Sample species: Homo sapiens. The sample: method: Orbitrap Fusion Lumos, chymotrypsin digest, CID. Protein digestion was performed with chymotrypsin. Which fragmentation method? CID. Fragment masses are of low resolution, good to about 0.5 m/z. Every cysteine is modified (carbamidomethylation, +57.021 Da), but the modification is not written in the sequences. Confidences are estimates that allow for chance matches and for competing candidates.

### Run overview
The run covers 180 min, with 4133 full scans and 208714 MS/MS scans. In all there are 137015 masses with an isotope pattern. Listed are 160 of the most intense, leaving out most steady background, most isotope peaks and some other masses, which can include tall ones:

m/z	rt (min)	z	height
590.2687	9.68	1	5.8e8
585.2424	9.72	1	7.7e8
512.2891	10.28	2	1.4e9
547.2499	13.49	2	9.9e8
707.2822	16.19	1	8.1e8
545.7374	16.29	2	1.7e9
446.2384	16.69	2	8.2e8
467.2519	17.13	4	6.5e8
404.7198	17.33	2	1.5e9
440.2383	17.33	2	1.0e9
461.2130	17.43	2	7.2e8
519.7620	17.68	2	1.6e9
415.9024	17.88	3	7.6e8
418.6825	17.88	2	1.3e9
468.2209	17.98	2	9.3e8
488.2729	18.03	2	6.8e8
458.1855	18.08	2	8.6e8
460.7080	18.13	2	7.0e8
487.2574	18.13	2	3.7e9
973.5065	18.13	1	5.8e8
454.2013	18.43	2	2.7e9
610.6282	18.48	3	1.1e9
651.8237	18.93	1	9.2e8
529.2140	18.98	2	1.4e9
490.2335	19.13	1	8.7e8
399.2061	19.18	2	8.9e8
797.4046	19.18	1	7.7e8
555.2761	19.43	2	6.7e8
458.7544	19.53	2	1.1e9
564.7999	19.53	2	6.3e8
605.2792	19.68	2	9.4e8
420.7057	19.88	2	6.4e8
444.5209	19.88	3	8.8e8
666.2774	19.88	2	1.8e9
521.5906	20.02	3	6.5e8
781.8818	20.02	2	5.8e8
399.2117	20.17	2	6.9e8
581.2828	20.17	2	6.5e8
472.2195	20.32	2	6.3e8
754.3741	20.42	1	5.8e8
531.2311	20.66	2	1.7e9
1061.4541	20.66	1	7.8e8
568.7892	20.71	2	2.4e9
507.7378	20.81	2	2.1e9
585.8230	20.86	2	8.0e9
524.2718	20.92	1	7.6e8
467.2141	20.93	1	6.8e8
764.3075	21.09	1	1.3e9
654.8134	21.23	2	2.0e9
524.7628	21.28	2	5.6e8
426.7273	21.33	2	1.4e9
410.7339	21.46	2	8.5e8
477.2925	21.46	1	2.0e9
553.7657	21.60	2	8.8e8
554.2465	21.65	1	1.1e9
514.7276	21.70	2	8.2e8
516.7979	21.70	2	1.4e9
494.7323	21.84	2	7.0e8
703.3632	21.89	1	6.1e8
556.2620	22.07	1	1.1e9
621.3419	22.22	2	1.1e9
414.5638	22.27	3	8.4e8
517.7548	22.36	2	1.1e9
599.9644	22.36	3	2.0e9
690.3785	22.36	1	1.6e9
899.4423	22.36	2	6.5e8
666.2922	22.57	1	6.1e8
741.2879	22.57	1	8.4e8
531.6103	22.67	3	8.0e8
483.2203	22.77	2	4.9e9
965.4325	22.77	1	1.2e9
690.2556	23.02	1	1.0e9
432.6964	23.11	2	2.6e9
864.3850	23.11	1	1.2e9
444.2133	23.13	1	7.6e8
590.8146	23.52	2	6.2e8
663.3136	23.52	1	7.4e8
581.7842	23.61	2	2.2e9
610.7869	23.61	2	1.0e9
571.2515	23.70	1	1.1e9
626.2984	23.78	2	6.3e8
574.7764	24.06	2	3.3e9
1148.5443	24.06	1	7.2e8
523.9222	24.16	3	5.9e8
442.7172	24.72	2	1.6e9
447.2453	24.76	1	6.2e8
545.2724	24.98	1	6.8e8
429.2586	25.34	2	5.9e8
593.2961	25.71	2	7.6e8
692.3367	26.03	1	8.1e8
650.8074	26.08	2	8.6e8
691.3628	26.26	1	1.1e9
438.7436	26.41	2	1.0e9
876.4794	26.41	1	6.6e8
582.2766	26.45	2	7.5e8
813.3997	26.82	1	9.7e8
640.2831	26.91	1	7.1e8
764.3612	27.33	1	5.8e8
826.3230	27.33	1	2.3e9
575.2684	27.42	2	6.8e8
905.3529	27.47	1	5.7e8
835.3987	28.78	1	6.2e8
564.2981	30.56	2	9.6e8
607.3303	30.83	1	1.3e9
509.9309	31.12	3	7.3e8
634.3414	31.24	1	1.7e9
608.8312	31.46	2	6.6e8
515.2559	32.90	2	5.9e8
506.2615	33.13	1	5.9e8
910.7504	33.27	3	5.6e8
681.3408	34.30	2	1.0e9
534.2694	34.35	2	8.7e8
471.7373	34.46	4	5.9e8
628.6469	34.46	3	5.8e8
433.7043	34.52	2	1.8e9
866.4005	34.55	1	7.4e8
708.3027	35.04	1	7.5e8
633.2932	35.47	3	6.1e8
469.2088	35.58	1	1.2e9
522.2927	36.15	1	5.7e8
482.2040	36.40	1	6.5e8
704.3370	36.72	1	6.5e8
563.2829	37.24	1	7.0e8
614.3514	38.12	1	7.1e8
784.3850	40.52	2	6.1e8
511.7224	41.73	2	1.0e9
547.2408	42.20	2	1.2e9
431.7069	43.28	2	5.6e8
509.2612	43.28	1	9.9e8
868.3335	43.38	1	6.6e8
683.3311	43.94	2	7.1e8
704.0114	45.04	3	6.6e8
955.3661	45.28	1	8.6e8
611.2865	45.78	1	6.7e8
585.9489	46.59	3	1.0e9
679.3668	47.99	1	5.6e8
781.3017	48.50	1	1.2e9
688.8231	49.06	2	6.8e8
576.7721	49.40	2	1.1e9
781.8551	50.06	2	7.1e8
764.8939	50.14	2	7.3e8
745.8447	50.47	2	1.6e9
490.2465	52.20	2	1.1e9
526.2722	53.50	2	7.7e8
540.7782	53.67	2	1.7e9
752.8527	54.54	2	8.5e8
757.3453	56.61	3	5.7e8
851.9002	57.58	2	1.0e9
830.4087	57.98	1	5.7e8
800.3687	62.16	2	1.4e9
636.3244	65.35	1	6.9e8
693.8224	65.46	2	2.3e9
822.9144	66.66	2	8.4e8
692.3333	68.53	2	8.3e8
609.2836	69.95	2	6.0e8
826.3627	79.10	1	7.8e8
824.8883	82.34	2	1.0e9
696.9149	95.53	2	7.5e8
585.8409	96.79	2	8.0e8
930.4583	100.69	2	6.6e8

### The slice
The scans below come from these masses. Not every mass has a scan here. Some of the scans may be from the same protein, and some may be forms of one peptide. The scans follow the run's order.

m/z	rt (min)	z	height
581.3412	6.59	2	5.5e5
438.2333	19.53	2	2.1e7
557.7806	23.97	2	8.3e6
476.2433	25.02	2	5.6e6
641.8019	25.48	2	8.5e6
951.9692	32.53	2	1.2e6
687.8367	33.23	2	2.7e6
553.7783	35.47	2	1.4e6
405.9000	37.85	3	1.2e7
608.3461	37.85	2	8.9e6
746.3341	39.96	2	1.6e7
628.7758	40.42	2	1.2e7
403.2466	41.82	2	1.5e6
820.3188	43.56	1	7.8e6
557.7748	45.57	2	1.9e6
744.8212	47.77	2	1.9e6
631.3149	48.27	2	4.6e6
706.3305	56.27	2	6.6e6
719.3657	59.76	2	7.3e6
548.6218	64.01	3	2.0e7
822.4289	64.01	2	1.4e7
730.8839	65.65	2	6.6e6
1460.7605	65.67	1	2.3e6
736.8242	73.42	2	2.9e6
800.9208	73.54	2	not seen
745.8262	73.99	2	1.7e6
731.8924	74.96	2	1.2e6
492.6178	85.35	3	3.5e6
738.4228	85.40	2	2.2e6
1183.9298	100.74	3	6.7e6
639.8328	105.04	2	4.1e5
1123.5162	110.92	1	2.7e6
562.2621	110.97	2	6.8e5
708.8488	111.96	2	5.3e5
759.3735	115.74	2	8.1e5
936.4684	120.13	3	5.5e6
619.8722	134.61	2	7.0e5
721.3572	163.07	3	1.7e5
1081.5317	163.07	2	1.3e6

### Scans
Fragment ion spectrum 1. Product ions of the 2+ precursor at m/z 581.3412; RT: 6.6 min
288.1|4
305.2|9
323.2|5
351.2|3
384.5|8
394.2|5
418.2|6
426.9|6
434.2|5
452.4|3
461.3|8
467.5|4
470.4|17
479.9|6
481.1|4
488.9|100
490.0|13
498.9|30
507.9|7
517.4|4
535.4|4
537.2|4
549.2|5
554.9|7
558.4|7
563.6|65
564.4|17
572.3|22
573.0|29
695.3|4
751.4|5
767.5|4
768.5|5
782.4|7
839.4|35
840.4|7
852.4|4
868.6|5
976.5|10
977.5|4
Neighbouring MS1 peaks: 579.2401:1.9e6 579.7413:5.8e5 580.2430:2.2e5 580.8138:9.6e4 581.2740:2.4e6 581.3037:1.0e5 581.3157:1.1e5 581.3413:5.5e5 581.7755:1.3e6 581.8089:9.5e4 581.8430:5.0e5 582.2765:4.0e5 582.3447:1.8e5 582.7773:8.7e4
Fragment matches:
| m/z | ion |
|---|---|
| 976.5 | y8 |
| 488.9 | y8^2+ |
| 517.4 | y9^2+ |
| 868.6 | b8 |
| 498.9 | b9^2+ |
| 751.4 | b7-18 |
| 572.3 | prec-18^2+ |
| 977.5 | y8 isotope |
Possible sequences:
* KGKAQKQVQF - low

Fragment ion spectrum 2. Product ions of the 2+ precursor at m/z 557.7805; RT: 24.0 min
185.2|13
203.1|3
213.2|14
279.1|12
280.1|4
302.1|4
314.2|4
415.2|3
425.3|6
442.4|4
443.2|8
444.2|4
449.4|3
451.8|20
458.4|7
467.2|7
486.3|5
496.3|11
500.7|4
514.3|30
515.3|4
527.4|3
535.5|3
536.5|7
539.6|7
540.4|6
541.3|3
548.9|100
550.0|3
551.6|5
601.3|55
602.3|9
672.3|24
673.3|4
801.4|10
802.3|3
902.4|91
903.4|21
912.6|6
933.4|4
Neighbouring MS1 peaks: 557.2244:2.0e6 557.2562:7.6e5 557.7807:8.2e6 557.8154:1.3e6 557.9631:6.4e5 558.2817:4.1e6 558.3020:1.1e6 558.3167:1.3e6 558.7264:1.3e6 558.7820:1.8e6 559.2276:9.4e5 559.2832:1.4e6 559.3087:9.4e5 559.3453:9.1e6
Fragment matches:
| m/z | ion |
|---|---|
| 601.3 | y5 |
| 672.3 | y6 |
| 801.4 | y7 |
| 902.4 | y8 |
| 451.8 | y8^2+ |
| 213.2 | b2 |
| 314.2 | b3 |
| 443.2 | b4 |
| 514.3 | b5 |
| 933.4 | b9 |
| 425.3 | b4-18 |
| 496.3 | b5-18 |
| 185.2 | a2 |
| 415.2 | a4 |
| 548.9 | prec-18^2+ |
| 515.3 | b5 isotope |
| 602.3 | y5 isotope |
| 673.3 | y6 isotope |
| 802.3 | y7 isotope |
| 903.4 | y8 isotope |
Possible sequences:
* IVTEAPQHGY - high

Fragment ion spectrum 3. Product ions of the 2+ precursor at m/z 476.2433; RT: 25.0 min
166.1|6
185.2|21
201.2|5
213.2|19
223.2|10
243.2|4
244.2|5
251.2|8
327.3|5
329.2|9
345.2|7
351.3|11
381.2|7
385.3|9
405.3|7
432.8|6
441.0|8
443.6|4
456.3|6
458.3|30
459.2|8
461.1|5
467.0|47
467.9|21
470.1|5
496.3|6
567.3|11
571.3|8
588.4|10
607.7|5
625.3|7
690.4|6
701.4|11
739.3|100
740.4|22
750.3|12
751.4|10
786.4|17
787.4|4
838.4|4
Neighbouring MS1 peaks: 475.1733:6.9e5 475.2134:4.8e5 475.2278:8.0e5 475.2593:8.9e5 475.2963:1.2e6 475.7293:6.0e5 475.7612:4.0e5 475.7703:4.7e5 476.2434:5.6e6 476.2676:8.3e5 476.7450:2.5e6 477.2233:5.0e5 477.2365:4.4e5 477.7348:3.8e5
Fragment matches:
| m/z | ion |
|---|---|
| 166.1 | y1 |
| 381.2 | y3 |
| 496.3 | y4 |
| 625.3 | y5 |
| 739.3 | y6 |
| 838.4 | y7 |
| 213.2 | b2 |
| 327.3 | b3 |
| 456.3 | b4 |
| 571.3 | b5 |
| 786.4 | b7 |
| 185.2 | a2 |
| 467.0 | prec-18^2+ |
| 740.4 | y6 isotope |
| 787.4 | b7 isotope |
Possible sequences:
* LVNEDSKF - high

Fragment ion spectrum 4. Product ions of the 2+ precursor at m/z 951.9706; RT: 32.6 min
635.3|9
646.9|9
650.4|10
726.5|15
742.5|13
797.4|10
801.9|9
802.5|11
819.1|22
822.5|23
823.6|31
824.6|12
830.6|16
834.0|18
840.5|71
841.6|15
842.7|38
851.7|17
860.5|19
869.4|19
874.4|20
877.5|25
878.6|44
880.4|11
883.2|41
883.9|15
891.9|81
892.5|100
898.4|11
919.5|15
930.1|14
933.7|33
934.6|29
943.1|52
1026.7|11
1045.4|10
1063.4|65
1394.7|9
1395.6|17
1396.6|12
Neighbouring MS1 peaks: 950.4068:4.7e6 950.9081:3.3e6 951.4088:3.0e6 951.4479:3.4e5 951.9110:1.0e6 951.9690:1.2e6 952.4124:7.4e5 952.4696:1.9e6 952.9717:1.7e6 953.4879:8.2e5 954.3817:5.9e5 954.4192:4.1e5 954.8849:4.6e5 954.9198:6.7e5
Fragment matches:
| m/z | ion |
|---|---|
| 877.5 | y7 |
| 1063.4 | y9 |
| 840.5 | b7 |
| 1026.7 | b9 |
| 819.1 | b14^2+ |
| 1045.4 | y9-18 |
| 822.5 | b7-18 |
| 823.6 | b7-17 |
| 880.4 | b8-17 |
| 943.1 | prec-18^2+ |
| 824.6 | b7-17 isotope |
| 841.6 | b7 isotope |
Possible sequences:
* RVRILSDGEHEQSETF - fairly high

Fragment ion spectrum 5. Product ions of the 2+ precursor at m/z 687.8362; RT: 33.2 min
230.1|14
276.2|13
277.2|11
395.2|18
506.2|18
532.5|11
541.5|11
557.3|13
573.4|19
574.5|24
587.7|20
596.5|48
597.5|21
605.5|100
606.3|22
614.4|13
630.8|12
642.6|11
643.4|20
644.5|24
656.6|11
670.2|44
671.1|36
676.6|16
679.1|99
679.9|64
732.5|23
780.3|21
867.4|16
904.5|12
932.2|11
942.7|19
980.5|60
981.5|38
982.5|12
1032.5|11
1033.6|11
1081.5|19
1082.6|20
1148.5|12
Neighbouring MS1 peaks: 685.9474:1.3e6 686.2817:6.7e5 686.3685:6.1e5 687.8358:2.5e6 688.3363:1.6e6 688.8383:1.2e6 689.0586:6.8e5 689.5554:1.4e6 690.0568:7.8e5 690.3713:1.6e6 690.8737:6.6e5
Fragment matches:
| m/z | ion |
|---|---|
| 395.2 | y3 |
| 732.5 | y6 |
| 904.5 | y8 |
| 1032.5 | y9 |
| 574.5 | y10^2+ |
| 630.8 | y11^2+ |
| 643.4 | b6 |
| 780.3 | b7 |
| 867.4 | b8 |
| 980.5 | b9 |
| 1081.5 | b10 |
| 541.5 | b10^2+ |
| 605.5 | b11^2+ |
| 276.2 | y2-18 |
| 679.1 | prec-18^2+ |
| 981.5 | b9 isotope |
Possible sequences:
* NLDKGN(+0.98)HSITQF - fairly high

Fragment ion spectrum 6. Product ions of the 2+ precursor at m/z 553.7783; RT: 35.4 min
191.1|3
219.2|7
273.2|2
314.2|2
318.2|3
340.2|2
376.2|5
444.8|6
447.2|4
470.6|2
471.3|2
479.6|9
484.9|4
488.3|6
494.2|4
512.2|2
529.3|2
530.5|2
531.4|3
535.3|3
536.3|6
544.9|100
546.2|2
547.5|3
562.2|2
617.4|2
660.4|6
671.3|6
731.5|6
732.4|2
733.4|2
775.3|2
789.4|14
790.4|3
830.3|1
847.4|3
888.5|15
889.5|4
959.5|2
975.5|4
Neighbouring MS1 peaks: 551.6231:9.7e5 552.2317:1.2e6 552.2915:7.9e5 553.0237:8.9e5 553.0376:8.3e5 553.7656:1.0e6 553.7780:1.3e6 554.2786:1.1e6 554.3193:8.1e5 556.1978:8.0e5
Fragment matches:
| m/z | ion |
|---|---|
| 488.3 | y5 |
| 273.2 | y6^2+ |
| 660.4 | y7 |
| 789.4 | y8 |
| 888.5 | y9 |
| 444.8 | y9^2+ |
| 219.2 | b2 |
| 318.2 | b3 |
| 447.2 | b4 |
| 733.4 | b8 |
| 847.4 | b9 |
| 975.5 | b10 |
| 191.1 | a2 |
| 544.9 | prec-18^2+ |
| 790.4 | y8 isotope |
| 889.5 | y9 isotope |
Possible sequences:
* FAVEDGGGNKL - high

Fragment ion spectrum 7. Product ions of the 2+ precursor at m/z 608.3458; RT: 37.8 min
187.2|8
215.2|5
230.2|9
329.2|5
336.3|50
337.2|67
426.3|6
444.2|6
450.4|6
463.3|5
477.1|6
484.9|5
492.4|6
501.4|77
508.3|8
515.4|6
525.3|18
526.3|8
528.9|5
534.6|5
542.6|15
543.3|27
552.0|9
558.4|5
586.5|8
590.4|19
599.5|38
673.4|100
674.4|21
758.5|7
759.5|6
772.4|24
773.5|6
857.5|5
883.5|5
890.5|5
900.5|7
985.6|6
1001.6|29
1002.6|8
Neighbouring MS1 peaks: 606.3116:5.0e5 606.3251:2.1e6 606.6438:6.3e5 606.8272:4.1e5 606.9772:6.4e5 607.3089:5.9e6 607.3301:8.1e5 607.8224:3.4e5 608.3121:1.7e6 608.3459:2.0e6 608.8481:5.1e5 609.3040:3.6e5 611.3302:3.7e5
Fragment matches:
| m/z | ion |
|---|---|
| 463.3 | y4 |
| 673.4 | y6 |
| 337.2 | y6^2+ |
| 772.4 | y7 |
| 900.5 | y8 |
| 1001.6 | y9 |
| 501.4 | y9^2+ |
| 215.2 | b2 |
| 444.2 | b4 |
| 543.3 | b5 |
| 890.5 | b8 |
| 883.5 | y8-17 |
| 492.4 | y9-18^2+ |
| 426.3 | b4-18 |
| 525.3 | b5-18 |
| 187.2 | a2 |
| 515.4 | a5 |
| 599.5 | prec-18^2+ |
| 674.4 | y6 isotope |
| 773.5 | y7 isotope |
| 1002.6 | y9 isotope |
Possible sequences:
* TITQVPIHGHL - high

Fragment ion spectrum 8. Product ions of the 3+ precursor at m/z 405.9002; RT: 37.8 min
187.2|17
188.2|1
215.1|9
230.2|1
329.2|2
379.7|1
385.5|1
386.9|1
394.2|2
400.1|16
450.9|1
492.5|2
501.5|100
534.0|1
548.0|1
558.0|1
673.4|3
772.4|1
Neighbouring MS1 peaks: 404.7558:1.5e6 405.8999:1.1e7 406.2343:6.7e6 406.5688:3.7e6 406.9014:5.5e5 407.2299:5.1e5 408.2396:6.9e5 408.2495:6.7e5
Same neutral mass as scan 7, in a different charge state and at about the same time. Recurring here: that scan's b2, y6, y7 and y9^2+.
Fragment matches:
| m/z | ion |
|---|---|
| 673.4 | y6 |
| 772.4 | y7 |
| 501.5 | y9^2+ |
| 215.1 | b2 |
| 187.2 | a2 |
| 400.1 | prec-18^3+ |
Possible sequences:
* TITQVPIHGHL - high

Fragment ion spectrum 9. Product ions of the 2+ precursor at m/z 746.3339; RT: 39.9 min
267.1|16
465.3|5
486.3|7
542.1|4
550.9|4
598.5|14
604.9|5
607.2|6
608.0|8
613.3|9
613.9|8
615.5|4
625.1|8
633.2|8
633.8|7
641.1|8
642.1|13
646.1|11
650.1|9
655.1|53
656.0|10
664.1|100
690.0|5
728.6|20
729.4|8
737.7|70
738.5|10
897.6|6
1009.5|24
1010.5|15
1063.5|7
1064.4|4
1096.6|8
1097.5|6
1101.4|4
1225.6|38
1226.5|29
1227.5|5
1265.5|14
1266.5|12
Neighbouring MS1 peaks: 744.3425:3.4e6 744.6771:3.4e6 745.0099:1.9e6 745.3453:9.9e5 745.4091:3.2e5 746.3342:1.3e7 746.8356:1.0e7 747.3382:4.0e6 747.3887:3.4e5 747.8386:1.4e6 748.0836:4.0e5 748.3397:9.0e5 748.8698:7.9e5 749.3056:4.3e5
Compared with scan 4, the neutral mass is about 411.27 Da lighter. The peaks in common include that scan's y9. Moved by the same mass, divided by the ion's charge: that scan's b9 to 615.5 (b6 here), b14^2+ to 613.3 (b11^2+ here).
Fragment matches:
| m/z | ion |
|---|---|
| 267.1 | y2 |
| 1063.5 | y9 |
| 1265.5 | y11 |
| 633.2 | y11^2+ |
| 690.0 | y12^2+ |
| 486.3 | b5 |
| 615.5 | b6 |
| 1009.5 | b9 |
| 1096.6 | b10 |
| 1225.6 | b11 |
| 613.3 | b11^2+ |
| 664.1 | b12^2+ |
| 465.3 | y4-18 |
| 737.7 | prec-18^2+ |
| 1010.5 | b9 isotope |
| 1064.4 | y9 isotope |
| 1097.5 | b10 isotope |
| 1226.5 | b11 isotope |
| 1266.5 | y11 isotope |
Possible sequences:
* ILSDGEHEQSETF - high

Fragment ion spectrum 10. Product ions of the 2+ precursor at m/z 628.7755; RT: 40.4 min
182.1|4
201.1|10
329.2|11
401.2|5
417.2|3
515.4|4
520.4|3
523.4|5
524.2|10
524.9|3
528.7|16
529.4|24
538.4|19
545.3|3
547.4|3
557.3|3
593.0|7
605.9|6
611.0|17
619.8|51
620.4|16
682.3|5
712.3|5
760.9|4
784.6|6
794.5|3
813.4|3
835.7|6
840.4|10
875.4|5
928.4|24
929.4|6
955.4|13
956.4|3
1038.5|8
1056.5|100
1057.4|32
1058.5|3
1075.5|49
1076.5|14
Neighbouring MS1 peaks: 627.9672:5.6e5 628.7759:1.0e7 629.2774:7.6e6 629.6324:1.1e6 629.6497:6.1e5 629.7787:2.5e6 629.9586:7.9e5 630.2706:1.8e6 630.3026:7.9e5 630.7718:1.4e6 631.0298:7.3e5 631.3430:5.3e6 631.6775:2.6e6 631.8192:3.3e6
Fragment matches:
| m/z | ion |
|---|---|
| 182.1 | y1 |
| 329.2 | y2 |
| 545.3 | y4 |
| 682.3 | y5 |
| 840.4 | y7 |
| 955.4 | y8 |
| 1056.5 | y9 |
| 528.7 | y9^2+ |
| 201.1 | b2 |
| 417.2 | b4 |
| 712.3 | b7 |
| 813.4 | b8 |
| 928.4 | b9 |
| 1075.5 | b10 |
| 538.4 | b10^2+ |
| 1038.5 | y9-18 |
| 557.3 | b6-18 |
| 619.8 | prec-18^2+ |
| 929.4 | b9 isotope |
| 956.4 | y8 isotope |
| 1057.4 | y9 isotope |
| 1076.5 | b10 isotope |
Possible sequences:
* TVTDGTHTDFY - high

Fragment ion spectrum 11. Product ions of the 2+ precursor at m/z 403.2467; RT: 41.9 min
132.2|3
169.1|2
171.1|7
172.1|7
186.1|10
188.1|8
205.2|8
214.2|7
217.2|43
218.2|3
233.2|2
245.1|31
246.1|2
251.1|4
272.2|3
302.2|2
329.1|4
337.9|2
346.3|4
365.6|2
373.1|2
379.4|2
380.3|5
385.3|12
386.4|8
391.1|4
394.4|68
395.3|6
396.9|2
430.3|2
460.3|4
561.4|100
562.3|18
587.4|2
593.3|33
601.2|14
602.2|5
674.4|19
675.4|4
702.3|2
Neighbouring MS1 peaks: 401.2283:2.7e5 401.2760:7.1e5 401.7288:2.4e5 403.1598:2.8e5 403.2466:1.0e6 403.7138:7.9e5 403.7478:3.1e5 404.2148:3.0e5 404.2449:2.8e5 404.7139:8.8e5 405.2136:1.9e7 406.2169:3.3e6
Fragment matches:
| m/z | ion |
|---|---|
| 132.2 | y1 |
| 460.3 | y4 |
| 561.4 | y5 |
| 346.3 | b3 |
| 217.2 | a2 |
| 245.1 | b2 or y2 |
| 674.4 | y6 or b6 |
| 394.4 | prec-18^2+ |
| 562.3 | y5 isotope |
Possible sequences:
* MITSKIL - medium

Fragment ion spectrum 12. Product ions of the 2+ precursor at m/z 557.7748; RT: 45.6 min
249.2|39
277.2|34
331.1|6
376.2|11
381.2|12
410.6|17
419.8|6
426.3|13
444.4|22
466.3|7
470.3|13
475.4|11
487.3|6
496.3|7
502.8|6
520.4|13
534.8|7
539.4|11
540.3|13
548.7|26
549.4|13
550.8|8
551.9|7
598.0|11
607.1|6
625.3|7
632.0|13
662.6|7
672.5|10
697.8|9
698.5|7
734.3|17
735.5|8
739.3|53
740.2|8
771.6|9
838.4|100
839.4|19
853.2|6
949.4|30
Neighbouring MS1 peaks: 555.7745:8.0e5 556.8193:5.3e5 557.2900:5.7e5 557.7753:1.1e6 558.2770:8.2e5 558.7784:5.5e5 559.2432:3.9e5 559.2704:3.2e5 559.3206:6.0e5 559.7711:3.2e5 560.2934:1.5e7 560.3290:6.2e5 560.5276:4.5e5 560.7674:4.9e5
Against scan 3, this peptide measures about 163.06 Da heavier. The peaks in common include scan 3's y3, y4, y5, y6 and y7. Moved by the same mass: scan 3's b2 to 376.2 (b3 here), b5 to 734.3 (b6 here), b7 to 949.4 (b8 here).
Fragment matches:
| m/z | ion |
|---|---|
| 381.2 | y3 |
| 496.3 | y4 |
| 625.3 | y5 |
| 739.3 | y6 |
| 838.4 | y7 |
| 419.8 | y7^2+ |
| 277.2 | b2 |
| 376.2 | b3 |
| 734.3 | b6 |
| 949.4 | b8 |
| 475.4 | b8^2+ |
| 249.2 | a2 |
| 548.7 | prec-18^2+ |
| 735.5 | b6 isotope |
| 740.2 | y6 isotope |
| 839.4 | y7 isotope |
Possible sequences:
* YLVNEDSKF - high

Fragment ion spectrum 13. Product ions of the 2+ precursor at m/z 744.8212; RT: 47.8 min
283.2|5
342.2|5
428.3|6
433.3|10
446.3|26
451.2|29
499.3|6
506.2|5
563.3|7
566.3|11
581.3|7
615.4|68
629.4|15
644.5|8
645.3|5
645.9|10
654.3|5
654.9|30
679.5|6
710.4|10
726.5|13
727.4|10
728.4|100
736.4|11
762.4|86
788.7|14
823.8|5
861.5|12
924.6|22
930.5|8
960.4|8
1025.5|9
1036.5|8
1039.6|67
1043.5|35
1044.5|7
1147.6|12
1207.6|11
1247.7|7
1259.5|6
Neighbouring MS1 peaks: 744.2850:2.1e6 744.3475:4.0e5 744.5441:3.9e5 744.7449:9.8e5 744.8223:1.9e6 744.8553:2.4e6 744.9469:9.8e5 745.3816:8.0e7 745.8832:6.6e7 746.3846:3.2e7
Fragment matches:
| m/z | ion |
|---|---|
| 342.2 | y2 |
| 960.4 | y7 |
| 1259.5 | y10 |
| 644.5 | b6 |
| 1147.6 | b10 |
| 654.3 | b11^2+ |
| 566.3 | y4-17 |
| 283.2 | b3-18 |
Possible sequences:
* TQADIDDM(+15.99)KICY - fairly high

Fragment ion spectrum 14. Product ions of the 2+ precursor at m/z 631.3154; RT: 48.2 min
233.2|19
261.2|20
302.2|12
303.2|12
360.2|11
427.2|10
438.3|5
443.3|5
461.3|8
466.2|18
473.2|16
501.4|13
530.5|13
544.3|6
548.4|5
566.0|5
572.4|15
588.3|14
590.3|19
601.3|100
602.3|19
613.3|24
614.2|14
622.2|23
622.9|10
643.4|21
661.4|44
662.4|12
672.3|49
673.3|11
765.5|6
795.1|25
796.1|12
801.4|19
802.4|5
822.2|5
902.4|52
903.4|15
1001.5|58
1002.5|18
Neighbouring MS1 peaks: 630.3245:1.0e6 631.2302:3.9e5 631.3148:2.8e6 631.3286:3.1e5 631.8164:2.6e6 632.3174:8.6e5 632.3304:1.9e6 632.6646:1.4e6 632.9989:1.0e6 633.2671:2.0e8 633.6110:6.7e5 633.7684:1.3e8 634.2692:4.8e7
Compared with scan 2, the neutral mass is about 147.07 Da heavier. Shared peaks include scan 2's y5, y6, y7 and y8. Moved by the same mass: scan 2's b2 to 360.2 (b3 here), b3 to 461.3 (b4 here), b4 to 590.3 (b5 here), b5 to 661.4 (b6 here).
Fragment matches:
| m/z | ion |
|---|---|
| 601.3 | y5 |
| 672.3 | y6 |
| 801.4 | y7 |
| 902.4 | y8 |
| 1001.5 | y9 |
| 501.4 | y9^2+ |
| 261.2 | b2 |
| 360.2 | b3 |
| 461.3 | b4 |
| 590.3 | b5 |
| 661.4 | b6 |
| 443.3 | b4-18 |
| 572.4 | b5-18 |
| 643.4 | b6-18 |
| 233.2 | a2 |
| 622.2 | prec-18^2+ |
| 602.3 | y5 isotope |
| 662.4 | b6 isotope |
| 673.3 | y6 isotope |
| 802.4 | y7 isotope |
| 903.4 | y8 isotope |
| 1002.5 | y9 isotope |
Possible sequences:
* FIVTEAPQHGY - high

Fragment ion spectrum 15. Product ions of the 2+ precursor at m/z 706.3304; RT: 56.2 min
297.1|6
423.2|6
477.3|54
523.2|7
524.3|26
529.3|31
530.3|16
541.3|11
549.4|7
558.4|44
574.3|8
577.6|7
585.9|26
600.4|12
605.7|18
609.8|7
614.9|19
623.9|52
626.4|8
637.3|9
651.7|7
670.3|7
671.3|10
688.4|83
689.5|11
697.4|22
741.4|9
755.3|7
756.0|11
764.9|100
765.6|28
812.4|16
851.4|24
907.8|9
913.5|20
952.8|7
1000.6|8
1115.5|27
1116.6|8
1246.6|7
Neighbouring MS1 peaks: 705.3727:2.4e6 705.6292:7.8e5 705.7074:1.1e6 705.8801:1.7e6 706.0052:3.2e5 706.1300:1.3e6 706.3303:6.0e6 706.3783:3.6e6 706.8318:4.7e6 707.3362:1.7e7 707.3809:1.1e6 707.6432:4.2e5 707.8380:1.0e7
Fragment matches:
| m/z | ion |
|---|---|
| 297.1 | y2 |
| 671.3 | y6 |
| 626.4 | b6 |
| 741.4 | b7 |
| 812.4 | b8 |
| 913.5 | b9 |
| 1000.6 | b10 |
| 1115.5 | b11 |
| 558.4 | b11^2+ |
| 1246.6 | b12 |
| 623.9 | b12^2+ |
| 600.4 | y11^2+ or y5 |
| 697.4 | prec-18^2+ |
| 1116.6 | b11 isotope |
Possible sequences:
* VLREGAN(+0.98)ATSDMF - high

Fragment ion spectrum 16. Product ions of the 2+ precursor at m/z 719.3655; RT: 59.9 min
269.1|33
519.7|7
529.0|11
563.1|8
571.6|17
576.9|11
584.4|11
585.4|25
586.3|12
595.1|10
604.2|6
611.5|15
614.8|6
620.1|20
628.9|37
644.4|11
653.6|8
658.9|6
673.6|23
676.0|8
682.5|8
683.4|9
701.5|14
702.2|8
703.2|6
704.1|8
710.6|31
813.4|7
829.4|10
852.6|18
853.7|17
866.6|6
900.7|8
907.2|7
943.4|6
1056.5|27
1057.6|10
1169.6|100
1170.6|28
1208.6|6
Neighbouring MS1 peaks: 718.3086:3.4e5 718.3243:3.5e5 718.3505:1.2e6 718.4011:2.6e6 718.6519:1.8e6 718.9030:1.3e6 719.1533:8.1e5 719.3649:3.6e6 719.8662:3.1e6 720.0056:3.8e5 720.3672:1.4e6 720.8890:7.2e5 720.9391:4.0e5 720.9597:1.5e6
Fragment matches:
| m/z | ion |
|---|---|
| 269.1 | y2 |
| 1208.6 | y10 |
| 586.3 | b5 |
| 829.4 | b7 |
| 943.4 | b8 |
| 1056.5 | b9 |
| 529.0 | b9^2+ |
| 1169.6 | b10 |
| 585.4 | b10^2+ |
| 628.9 | b11^2+ |
| 683.4 | b6-17 |
| 710.6 | prec-18^2+ |
| 1057.6 | b9 isotope |
| 1170.6 | b10 isotope |
Possible sequences:
* TKQDLNENLISY - high

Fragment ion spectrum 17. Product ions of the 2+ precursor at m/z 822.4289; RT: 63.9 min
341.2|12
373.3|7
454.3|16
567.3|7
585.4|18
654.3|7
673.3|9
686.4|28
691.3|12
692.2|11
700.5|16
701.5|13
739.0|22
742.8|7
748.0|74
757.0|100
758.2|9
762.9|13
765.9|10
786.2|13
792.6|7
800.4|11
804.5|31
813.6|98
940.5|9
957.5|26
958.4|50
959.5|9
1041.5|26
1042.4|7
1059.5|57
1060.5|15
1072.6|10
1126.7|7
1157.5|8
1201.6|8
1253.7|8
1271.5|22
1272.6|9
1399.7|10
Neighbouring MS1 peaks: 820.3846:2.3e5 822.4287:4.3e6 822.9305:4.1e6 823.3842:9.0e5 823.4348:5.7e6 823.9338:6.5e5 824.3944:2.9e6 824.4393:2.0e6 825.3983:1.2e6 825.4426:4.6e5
Fragment matches:
| m/z | ion |
|---|---|
| 373.3 | y3 |
| 585.4 | y5 |
| 686.4 | y6 |
| 957.5 | y8 |
| 1072.6 | y9 |
| 1201.6 | y10 |
| 958.4 | b8 |
| 1059.5 | b9 |
| 1271.5 | b11 |
| 1399.7 | b12 |
| 700.5 | b12^2+ |
| 757.0 | b13^2+ |
| 567.3 | y5-18 |
| 1041.5 | b9-18 |
| 1253.7 | b11-18 |
| 748.0 | b13-18^2+ |
| 940.5 | b8-18 or y8-17 |
| 813.6 | prec-18^2+ |
| 959.5 | b8 isotope |
| 1060.5 | b9 isotope |
| 1272.6 | b11 isotope |
Possible sequences:
* ELTVEDRDTPDKLL - high

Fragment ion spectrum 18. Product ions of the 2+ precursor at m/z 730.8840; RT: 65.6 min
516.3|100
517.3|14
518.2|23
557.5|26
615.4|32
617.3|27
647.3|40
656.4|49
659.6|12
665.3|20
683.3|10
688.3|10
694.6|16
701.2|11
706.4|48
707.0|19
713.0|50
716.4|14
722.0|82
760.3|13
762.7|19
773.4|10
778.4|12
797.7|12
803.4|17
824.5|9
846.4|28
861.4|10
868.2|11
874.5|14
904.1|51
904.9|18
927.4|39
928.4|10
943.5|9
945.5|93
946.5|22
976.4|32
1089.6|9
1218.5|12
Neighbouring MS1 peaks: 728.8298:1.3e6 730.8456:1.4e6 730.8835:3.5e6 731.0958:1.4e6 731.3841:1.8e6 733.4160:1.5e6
Fragment matches:
| m/z | ion |
|---|---|
| 516.3 | y5 |
| 615.4 | y6 |
| 716.4 | y7 |
| 773.4 | y8 |
| 874.5 | y9 |
| 945.5 | y10 |
| 688.3 | b7 |
| 846.4 | b9 |
| 927.4 | b10-18 |
| 722.0 | prec-18^2+ |
| 517.3 | y5 isotope |
| 946.5 | y10 isotope |
Possible sequences:
* TQQGTATGTVPTSVL - fairly high

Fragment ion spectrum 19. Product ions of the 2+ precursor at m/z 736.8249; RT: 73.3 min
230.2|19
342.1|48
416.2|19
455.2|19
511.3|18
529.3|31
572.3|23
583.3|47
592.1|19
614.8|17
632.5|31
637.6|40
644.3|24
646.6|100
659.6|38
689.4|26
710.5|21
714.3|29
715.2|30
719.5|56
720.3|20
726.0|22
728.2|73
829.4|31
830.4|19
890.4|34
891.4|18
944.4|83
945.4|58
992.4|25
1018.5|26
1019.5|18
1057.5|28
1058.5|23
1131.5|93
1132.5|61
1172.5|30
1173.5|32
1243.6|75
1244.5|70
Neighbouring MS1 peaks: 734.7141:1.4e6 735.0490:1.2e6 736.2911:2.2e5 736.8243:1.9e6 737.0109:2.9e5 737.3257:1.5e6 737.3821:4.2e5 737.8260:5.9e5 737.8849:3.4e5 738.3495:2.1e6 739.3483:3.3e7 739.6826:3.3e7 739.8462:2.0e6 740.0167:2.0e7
Relative to scan 13, the neutral mass is about 15.99 Da lighter. Shared peaks include that scan's b6 and y2. Moved by the same mass, divided by the ion's charge: that scan's b10 to 1131.5, b11^2+ to 646.6, y7 to 944.4, y10 to 1243.6.
Fragment matches:
| m/z | ion |
|---|---|
| 342.1 | y2 |
| 455.2 | y3 |
| 583.3 | y4 |
| 714.3 | y5 |
| 829.4 | y6 |
| 944.4 | y7 |
| 1057.5 | y8 |
| 1172.5 | y9 |
| 1243.6 | y10 |
| 230.2 | b2 |
| 416.2 | b4 |
| 529.3 | b5 |
| 644.3 | b6 |
| 890.4 | b8 |
| 1018.5 | b9 |
| 1131.5 | b10 |
| 646.6 | b11^2+ |
| 511.3 | b5-18 |
| 728.2 | prec-18^2+ |
| 830.4 | y6 isotope |
| 891.4 | b8 isotope |
| 945.4 | y7 isotope |
| 1019.5 | b9 isotope |
| 1058.5 | y8 isotope |
| 1132.5 | b10 isotope |
| 1244.5 | y10 isotope |
Possible sequences:
* TQADIDDMKICY - high

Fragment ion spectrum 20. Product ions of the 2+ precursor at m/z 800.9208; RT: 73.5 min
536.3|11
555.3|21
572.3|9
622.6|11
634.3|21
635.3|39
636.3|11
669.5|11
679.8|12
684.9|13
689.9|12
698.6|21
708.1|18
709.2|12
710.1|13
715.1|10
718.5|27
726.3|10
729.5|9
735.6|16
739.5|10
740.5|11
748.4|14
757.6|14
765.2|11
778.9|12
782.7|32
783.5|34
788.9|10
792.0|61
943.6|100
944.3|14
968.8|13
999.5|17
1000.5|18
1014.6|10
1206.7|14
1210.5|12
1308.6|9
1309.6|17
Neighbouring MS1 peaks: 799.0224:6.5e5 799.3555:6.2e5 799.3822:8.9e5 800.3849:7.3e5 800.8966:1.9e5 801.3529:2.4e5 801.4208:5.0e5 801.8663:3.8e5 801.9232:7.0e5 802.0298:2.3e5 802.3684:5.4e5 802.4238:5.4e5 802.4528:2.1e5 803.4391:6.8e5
Fragment matches: -
Possible sequences: unidentified

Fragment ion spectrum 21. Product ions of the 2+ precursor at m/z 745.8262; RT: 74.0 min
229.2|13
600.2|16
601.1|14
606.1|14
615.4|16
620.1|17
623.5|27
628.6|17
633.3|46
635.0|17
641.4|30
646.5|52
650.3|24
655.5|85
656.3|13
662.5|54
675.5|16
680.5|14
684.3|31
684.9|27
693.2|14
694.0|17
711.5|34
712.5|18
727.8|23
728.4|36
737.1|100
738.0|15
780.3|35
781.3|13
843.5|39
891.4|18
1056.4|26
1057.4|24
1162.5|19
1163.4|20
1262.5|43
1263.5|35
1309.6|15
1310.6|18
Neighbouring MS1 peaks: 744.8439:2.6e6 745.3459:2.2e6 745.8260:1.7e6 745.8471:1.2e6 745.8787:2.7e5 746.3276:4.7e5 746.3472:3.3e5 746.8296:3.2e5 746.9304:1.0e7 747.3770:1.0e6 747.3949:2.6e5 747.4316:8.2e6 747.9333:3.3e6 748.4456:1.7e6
Relative to scan 10, this peptide measures about 234.10 Da heavier. The peaks in common include scan 10's y9. Shifted by that mass, divided by the ion's charge: scan 10's b9 to 1162.5 (b11 here), b10 to 1309.6 (b12 here), b10^2+ to 655.5 (b12^2+ here).
Fragment matches:
| m/z | ion |
|---|---|
| 1056.4 | y9 |
| 1162.5 | b11 |
| 1309.6 | b12 |
| 655.5 | b12^2+ |
| 633.3 | b6-18 |
| 737.1 | prec-18^2+ |
Possible sequences:
* SFTVTDGTHTDFY - fairly high

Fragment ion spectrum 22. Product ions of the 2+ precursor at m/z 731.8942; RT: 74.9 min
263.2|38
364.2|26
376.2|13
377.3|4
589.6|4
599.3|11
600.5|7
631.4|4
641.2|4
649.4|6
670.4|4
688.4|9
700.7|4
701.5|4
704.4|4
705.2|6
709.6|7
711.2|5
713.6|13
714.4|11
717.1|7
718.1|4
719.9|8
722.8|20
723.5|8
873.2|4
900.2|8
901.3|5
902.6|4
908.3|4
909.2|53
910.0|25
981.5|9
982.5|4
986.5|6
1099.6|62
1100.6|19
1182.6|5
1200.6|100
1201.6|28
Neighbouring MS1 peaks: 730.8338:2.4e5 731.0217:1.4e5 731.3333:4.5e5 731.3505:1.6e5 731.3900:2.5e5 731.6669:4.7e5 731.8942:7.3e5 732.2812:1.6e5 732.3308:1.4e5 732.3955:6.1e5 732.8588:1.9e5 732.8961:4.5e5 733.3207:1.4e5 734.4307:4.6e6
Fragment matches:
| m/z | ion |
|---|---|
| 263.2 | y2 |
| 364.2 | y3 |
| 631.4 | b6 |
| 986.5 | b9 |
| 1099.6 | b10 |
| 1200.6 | b11 |
| 649.4 | b12^2+ |
| 701.5 | y6-17 |
| 1182.6 | b11-18 |
| 722.8 | prec-18^2+ |
| 1100.6 | b10 isotope |
| 1201.6 | b11 isotope |
Possible sequences:
* VVSESENKLITPF - high

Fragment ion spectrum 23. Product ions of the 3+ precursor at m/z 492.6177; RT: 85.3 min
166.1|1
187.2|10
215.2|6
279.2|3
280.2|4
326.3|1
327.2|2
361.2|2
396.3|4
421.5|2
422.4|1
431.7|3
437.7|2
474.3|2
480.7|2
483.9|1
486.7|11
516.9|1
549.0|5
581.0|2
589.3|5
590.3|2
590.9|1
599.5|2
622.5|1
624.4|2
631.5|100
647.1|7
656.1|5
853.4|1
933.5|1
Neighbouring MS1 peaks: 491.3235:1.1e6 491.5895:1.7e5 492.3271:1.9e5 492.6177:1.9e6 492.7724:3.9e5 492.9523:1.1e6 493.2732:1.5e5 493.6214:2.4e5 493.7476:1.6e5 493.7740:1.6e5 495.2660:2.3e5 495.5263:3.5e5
Against scan 8, this peptide measures about 260.15 Da heavier. The peaks in common include that scan's b2. Shifted by that mass, divided by the ion's charge: that scan's y6 to 933.5 (y8 here), y9^2+ to 631.5 (y11^2+ here).
Fragment matches:
| m/z | ion |
|---|---|
| 279.2 | y2 |
| 933.5 | y8 |
| 631.5 | y11^2+ |
| 421.5 | y11^3+ |
| 215.2 | b2 |
| 656.1 | b12^2+ |
| 647.1 | b12-18^2+ |
| 187.2 | a2 |
| 486.7 | prec-18^3+ |
Possible sequences:
* TITQVPIHGHLLF - high

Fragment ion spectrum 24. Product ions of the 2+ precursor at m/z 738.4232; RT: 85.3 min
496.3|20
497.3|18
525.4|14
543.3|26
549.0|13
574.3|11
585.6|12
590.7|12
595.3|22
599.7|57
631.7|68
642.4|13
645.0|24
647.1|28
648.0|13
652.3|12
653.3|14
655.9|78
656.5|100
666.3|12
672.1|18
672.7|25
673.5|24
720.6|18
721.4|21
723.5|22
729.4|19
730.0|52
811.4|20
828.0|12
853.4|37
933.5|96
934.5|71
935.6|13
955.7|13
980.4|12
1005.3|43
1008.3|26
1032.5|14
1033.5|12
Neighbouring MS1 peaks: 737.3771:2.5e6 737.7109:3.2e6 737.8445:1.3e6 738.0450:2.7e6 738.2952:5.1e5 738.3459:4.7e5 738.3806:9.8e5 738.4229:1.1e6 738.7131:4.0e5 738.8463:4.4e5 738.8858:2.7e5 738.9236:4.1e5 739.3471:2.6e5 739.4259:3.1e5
The same neutral mass as scan 23, at another charge and at about the same time. The peaks in common include scan 23's b12^2+, y8 and y11^2+.
Fragment matches:
| m/z | ion |
|---|---|
| 723.5 | y6 |
| 933.5 | y8 |
| 1032.5 | y9 |
| 631.7 | y11^2+ |
| 543.3 | b5 |
| 599.7 | b11^2+ |
| 655.9 | b12^2+ |
| 525.4 | b5-18 |
| 729.4 | prec-18^2+ |
| 934.5 | y8 isotope |
Possible sequences:
* TITQVPIHGHLLF - high

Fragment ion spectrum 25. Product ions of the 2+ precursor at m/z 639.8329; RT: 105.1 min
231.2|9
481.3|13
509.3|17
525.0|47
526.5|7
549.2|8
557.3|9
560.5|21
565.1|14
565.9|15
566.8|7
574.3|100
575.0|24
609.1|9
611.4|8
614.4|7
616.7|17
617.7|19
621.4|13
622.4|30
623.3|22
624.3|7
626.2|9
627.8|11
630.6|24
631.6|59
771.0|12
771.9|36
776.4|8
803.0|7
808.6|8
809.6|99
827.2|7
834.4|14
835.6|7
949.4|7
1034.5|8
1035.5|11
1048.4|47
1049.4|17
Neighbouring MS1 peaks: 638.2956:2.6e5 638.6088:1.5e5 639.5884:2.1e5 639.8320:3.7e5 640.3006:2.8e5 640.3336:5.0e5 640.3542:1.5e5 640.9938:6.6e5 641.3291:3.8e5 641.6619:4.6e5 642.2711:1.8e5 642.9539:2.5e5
Fragment matches:
| m/z | ion |
|---|---|
| 231.2 | y2 |
| 1035.5 | y9 |
| 574.3 | b5 |
| 834.4 | b7 |
| 949.4 | b8 |
| 1048.4 | b9 |
| 525.0 | b9^2+ |
| 509.3 | y9-18^2+ |
| 630.6 | prec-18^2+ |
| 1049.4 | b9 isotope |
Possible sequences:
* NEDSKFLDVVL - high

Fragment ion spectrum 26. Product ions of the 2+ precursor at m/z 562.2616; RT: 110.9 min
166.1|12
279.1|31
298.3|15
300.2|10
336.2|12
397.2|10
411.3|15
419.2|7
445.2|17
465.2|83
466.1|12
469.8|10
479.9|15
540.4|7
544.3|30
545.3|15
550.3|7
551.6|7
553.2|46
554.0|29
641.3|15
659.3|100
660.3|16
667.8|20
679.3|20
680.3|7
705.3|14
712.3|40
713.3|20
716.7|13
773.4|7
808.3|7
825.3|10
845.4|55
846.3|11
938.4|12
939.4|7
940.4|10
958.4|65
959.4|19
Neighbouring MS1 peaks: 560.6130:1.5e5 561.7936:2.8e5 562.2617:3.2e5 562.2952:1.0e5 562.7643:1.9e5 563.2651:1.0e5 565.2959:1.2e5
Fragment matches:
| m/z | ion |
|---|---|
| 166.1 | y1 |
| 279.1 | y2 |
| 465.2 | y4 |
| 679.3 | y6 |
| 808.3 | y7 |
| 445.2 | b4 |
| 659.3 | b6 |
| 845.4 | b8 |
| 958.4 | b9 |
| 298.3 | b3-18 |
| 641.3 | b6-18 |
| 940.4 | b9-18 |
| 553.2 | prec-18^2+ |
| 466.1 | y4 isotope |
| 660.3 | b6 isotope |
| 680.3 | y6 isotope |
| 846.3 | b8 isotope |
| 959.4 | b9 isotope |
Possible sequences:
* SVEEDVGELF - high

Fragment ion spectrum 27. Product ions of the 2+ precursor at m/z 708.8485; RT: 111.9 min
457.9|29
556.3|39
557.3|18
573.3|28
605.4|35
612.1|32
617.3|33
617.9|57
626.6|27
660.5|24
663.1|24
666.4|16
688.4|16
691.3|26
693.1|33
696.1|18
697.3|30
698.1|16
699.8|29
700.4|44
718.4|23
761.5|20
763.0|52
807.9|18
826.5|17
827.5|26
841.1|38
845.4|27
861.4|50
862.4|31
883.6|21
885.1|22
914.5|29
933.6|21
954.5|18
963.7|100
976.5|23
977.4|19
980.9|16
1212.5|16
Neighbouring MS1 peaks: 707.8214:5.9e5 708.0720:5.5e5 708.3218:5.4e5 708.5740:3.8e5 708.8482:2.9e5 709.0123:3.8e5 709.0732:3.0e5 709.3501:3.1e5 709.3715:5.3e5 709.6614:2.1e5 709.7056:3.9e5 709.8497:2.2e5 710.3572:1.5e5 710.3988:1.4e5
Fragment matches:
| m/z | ion |
|---|---|
| 861.4 | y8 |
| 976.5 | y9 |
| 556.3 | b5 |
| 954.5 | b9 |
| 699.8 | prec-18^2+ |
| 557.3 | b5 isotope |
| 862.4 | y8 isotope |
Possible sequences:
* VEIVDPGDEPTVF - low

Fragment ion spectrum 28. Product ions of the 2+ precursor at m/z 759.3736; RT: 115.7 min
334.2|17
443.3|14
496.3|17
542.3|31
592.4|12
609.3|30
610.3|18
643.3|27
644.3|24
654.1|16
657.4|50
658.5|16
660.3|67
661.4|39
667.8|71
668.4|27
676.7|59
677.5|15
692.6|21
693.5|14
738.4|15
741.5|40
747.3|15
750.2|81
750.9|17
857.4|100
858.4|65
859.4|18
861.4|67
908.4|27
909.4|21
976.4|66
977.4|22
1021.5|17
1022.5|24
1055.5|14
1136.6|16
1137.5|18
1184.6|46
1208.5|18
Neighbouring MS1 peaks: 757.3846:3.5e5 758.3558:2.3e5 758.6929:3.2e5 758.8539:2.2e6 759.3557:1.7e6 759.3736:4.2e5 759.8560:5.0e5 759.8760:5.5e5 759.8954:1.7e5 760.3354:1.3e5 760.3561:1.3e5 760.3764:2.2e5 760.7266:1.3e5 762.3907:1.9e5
Fragment matches:
| m/z | ion |
|---|---|
| 592.4 | y5 |
| 861.4 | y8 |
| 976.4 | y9 |
| 443.3 | b4 |
| 542.3 | b5 |
| 657.4 | b6 |
| 1055.5 | b10 |
| 908.4 | b9-18 |
| 750.2 | prec-18^2+ |
| 658.5 | b6 isotope |
| 977.4 | y9 isotope |
Possible sequences:
* TVEIVDPGDEPTVF - fairly high

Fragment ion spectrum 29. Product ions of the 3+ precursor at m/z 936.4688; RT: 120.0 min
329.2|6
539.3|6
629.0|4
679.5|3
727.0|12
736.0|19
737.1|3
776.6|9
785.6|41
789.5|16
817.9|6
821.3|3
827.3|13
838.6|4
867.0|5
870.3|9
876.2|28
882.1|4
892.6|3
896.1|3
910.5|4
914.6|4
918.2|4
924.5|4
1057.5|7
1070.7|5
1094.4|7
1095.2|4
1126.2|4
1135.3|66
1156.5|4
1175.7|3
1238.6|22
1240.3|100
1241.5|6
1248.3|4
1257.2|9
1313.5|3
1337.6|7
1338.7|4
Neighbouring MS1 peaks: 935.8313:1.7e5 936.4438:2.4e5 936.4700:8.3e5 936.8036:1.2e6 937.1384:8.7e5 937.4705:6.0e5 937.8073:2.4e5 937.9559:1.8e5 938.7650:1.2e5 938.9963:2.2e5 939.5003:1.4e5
Fragment matches:
| m/z | ion |
|---|---|
| 539.3 | y4 |
| 1238.6 | y10 |
| 1337.6 | y11 |
| 629.0 | b13^2+ |
| 679.5 | b14^2+ |
| 736.0 | b15^2+ |
| 785.6 | b16^2+ |
| 1070.7 | b21^2+ |
| 1135.3 | b22^2+ |
| 789.5 | b23^3+ |
| 1240.3 | b24^2+ |
| 827.3 | b24^3+ |
| 876.2 | b25^3+ |
| 727.0 | b15-18^2+ |
| 1126.2 | b22-18^2+ |
| 870.3 | b25-18^3+ |
| 776.6 | y13^2+ or b16-18^2+ |
| 1338.7 | y11 isotope |
Possible sequences:
* GGRIGSEFPGAQVTIVPDKDDEPIFY - fairly high

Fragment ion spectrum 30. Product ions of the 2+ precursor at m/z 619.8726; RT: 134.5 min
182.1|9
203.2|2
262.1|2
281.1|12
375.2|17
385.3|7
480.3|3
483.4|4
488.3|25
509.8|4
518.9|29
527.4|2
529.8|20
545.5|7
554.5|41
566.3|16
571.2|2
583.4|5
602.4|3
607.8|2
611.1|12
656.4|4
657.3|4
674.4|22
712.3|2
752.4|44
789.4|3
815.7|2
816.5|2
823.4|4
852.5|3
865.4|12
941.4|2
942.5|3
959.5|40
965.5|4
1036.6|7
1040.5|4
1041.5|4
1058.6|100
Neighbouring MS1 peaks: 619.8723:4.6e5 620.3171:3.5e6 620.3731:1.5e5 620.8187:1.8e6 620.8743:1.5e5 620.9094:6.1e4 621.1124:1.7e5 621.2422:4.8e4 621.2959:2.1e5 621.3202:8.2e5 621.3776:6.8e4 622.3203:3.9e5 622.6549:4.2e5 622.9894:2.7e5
Fragment matches:
| m/z | ion |
|---|---|
| 203.2 | y2 |
| 583.4 | y6 |
| 712.3 | y7 |
| 527.4 | b5 |
| 656.4 | b6 |
| 852.5 | b8 |
| 965.5 | b9 |
| 1036.6 | b10 |
| 611.1 | prec-18^2+ |
Possible sequences:
* QVVLSEPVLAAL - fairly high

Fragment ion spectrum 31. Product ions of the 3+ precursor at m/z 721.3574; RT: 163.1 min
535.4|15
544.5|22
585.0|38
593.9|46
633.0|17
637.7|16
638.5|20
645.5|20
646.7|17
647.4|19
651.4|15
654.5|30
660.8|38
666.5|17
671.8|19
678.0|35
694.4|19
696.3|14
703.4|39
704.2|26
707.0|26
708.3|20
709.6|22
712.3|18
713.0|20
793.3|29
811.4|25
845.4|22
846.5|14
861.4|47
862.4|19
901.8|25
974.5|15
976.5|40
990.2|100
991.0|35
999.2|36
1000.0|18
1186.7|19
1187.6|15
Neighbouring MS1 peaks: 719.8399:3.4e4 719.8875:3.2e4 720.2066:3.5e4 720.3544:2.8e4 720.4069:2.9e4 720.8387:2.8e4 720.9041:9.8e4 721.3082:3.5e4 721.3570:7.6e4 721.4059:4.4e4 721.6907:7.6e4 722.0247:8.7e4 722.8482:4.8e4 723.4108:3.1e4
Against scan 28, the neutral mass is about 644.32 Da heavier. Shared peaks include that scan's y8 and y9. Moved by the same mass: scan 28's b5 to 1186.7 (b11 here).
Fragment matches:
| m/z | ion |
|---|---|
| 861.4 | y8 |
| 976.5 | y9 |
| 645.5 | b6 |
| 845.4 | b8 |
| 974.5 | b9 |
| 544.5 | b10^2+ |
| 1186.7 | b11 |
| 593.9 | b11^2+ |
| 651.4 | b12^2+ |
| 999.2 | b19^2+ |
| 535.4 | b10-18^2+ |
| 585.0 | b11-18^2+ |
| 990.2 | b19-18^2+ |
| 846.5 | b8 isotope |
| 862.4 | y8 isotope |
| 1187.6 | b11 isotope |
Possible sequences:
* EFPTVATVEIVDPGDEPTVF - fairly high

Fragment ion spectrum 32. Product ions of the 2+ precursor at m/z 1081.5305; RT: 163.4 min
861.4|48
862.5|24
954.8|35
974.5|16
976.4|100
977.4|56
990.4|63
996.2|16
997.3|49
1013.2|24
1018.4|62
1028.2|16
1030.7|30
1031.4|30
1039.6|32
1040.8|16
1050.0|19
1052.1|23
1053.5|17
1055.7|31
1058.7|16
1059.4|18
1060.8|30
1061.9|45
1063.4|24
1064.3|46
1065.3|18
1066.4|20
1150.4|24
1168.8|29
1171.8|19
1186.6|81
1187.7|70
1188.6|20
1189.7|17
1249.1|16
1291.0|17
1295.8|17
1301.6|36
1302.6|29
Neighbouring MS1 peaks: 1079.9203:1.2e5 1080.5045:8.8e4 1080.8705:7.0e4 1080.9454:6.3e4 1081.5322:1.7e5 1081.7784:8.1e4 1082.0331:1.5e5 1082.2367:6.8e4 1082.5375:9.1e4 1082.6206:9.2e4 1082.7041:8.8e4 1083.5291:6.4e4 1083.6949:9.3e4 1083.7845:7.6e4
Same neutral mass as scan 31, in a different charge state and at about the same time. Shared peaks include scan 31's b9, b11, y8 and y9.
Fragment matches:
| m/z | ion |
|---|---|
| 861.4 | y8 |
| 976.4 | y9 |
| 1188.6 | y11 |
| 974.5 | b9 |
| 1186.6 | b11 |
| 1301.6 | b12 |
| 862.5 | y8 isotope |
| 977.4 | y9 isotope |
| 1187.7 | b11 isotope |
| 1189.7 | y11 isotope |
| 1302.6 | b12 isotope |
Possible sequences:
* EFPTVATVEIVDPGDEPTVF - low

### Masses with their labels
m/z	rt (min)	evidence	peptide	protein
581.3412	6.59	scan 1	KGKAQKQVQF (only a guess)	FREM2, if the peptide is right
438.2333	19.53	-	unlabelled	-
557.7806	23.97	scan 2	IVTEAPQHGY	FREM2
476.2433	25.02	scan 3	LVNEDSKF	FREM2
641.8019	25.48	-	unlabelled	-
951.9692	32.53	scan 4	RVRILSDGEHEQSETF	FREM2
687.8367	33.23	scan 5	NLDKGN(+0.98)HSITQF	FREM2
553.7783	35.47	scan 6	FAVEDGGGNKL	FREM2
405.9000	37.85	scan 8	TITQVPIHGHL	FREM2
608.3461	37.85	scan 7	TITQVPIHGHL	FREM2
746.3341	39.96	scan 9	ILSDGEHEQSETF	FREM2
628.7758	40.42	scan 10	TVTDGTHTDFY	FREM2 (or a close relative)
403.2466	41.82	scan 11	MITSKIL (uncertain)	FREM2, if the peptide is right
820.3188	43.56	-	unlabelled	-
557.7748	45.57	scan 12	YLVNEDSKF	FREM2
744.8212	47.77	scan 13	TQADIDDM(+15.99)KICY	FREM2
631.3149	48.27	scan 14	FIVTEAPQHGY	FREM2
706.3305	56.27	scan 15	VLREGAN(+0.98)ATSDMF	FREM2
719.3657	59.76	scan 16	TKQDLNENLISY	FREM2
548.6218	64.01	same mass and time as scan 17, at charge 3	ELTVEDRDTPDKLL	FREM2
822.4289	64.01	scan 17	ELTVEDRDTPDKLL	FREM2
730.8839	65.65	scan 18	TQQGTATGTVPTSVL	FREM2
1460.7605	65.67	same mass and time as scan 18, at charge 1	TQQGTATGTVPTSVL	FREM2
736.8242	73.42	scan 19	TQADIDDMKICY	FREM2
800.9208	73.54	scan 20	unlabelled	-
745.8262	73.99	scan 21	SFTVTDGTHTDFY	FREM2
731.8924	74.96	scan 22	VVSESENKLITPF	FREM2
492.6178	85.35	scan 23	TITQVPIHGHLLF	FREM2
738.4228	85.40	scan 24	TITQVPIHGHLLF	FREM2
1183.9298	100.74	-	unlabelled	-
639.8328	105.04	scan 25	NEDSKFLDVVL	FREM2
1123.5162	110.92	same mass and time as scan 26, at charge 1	SVEEDVGELF	FREM2
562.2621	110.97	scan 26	SVEEDVGELF	FREM2
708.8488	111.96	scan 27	VEIVDPGDEPTVF (uncertain)	FREM2, if the peptide is right
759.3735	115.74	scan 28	TVEIVDPGDEPTVF	FREM2
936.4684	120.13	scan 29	GGRIGSEFPGAQVTIVPDKDDEPIFY	FREM2
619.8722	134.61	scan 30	QVVLSEPVLAAL	FREM2
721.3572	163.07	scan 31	EFPTVATVEIVDPGDEPTVF	FREM2
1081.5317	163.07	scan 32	EFPTVATVEIVDPGDEPTVF (uncertain)	FREM2, if the peptide is right

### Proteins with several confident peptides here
- Scans 2, 3, 4, 5, 6, 7, 8, 9, 10, 12, 13, 14, 15, 16, 17, 18, 19, 21, 22, 23, 24, 25, 26, 28, 29, 30 and 31: 24 peptides of FRAS1-related extracellular matrix protein 2 (FREM2, Q5SZK8). These scans cover residues 1542-1568, 1571-1583, 1593-1604, 1617-1629, 1698-1708, 1711-1747, 1749-1759, 1778-1791, 1838-1885, 1892-1901, 1920-1934 and 1986-2011 of its 3169 residues. 1 of the peptides could also come from a close relative. Scans 1, 11, 27 and 32 may belong here too.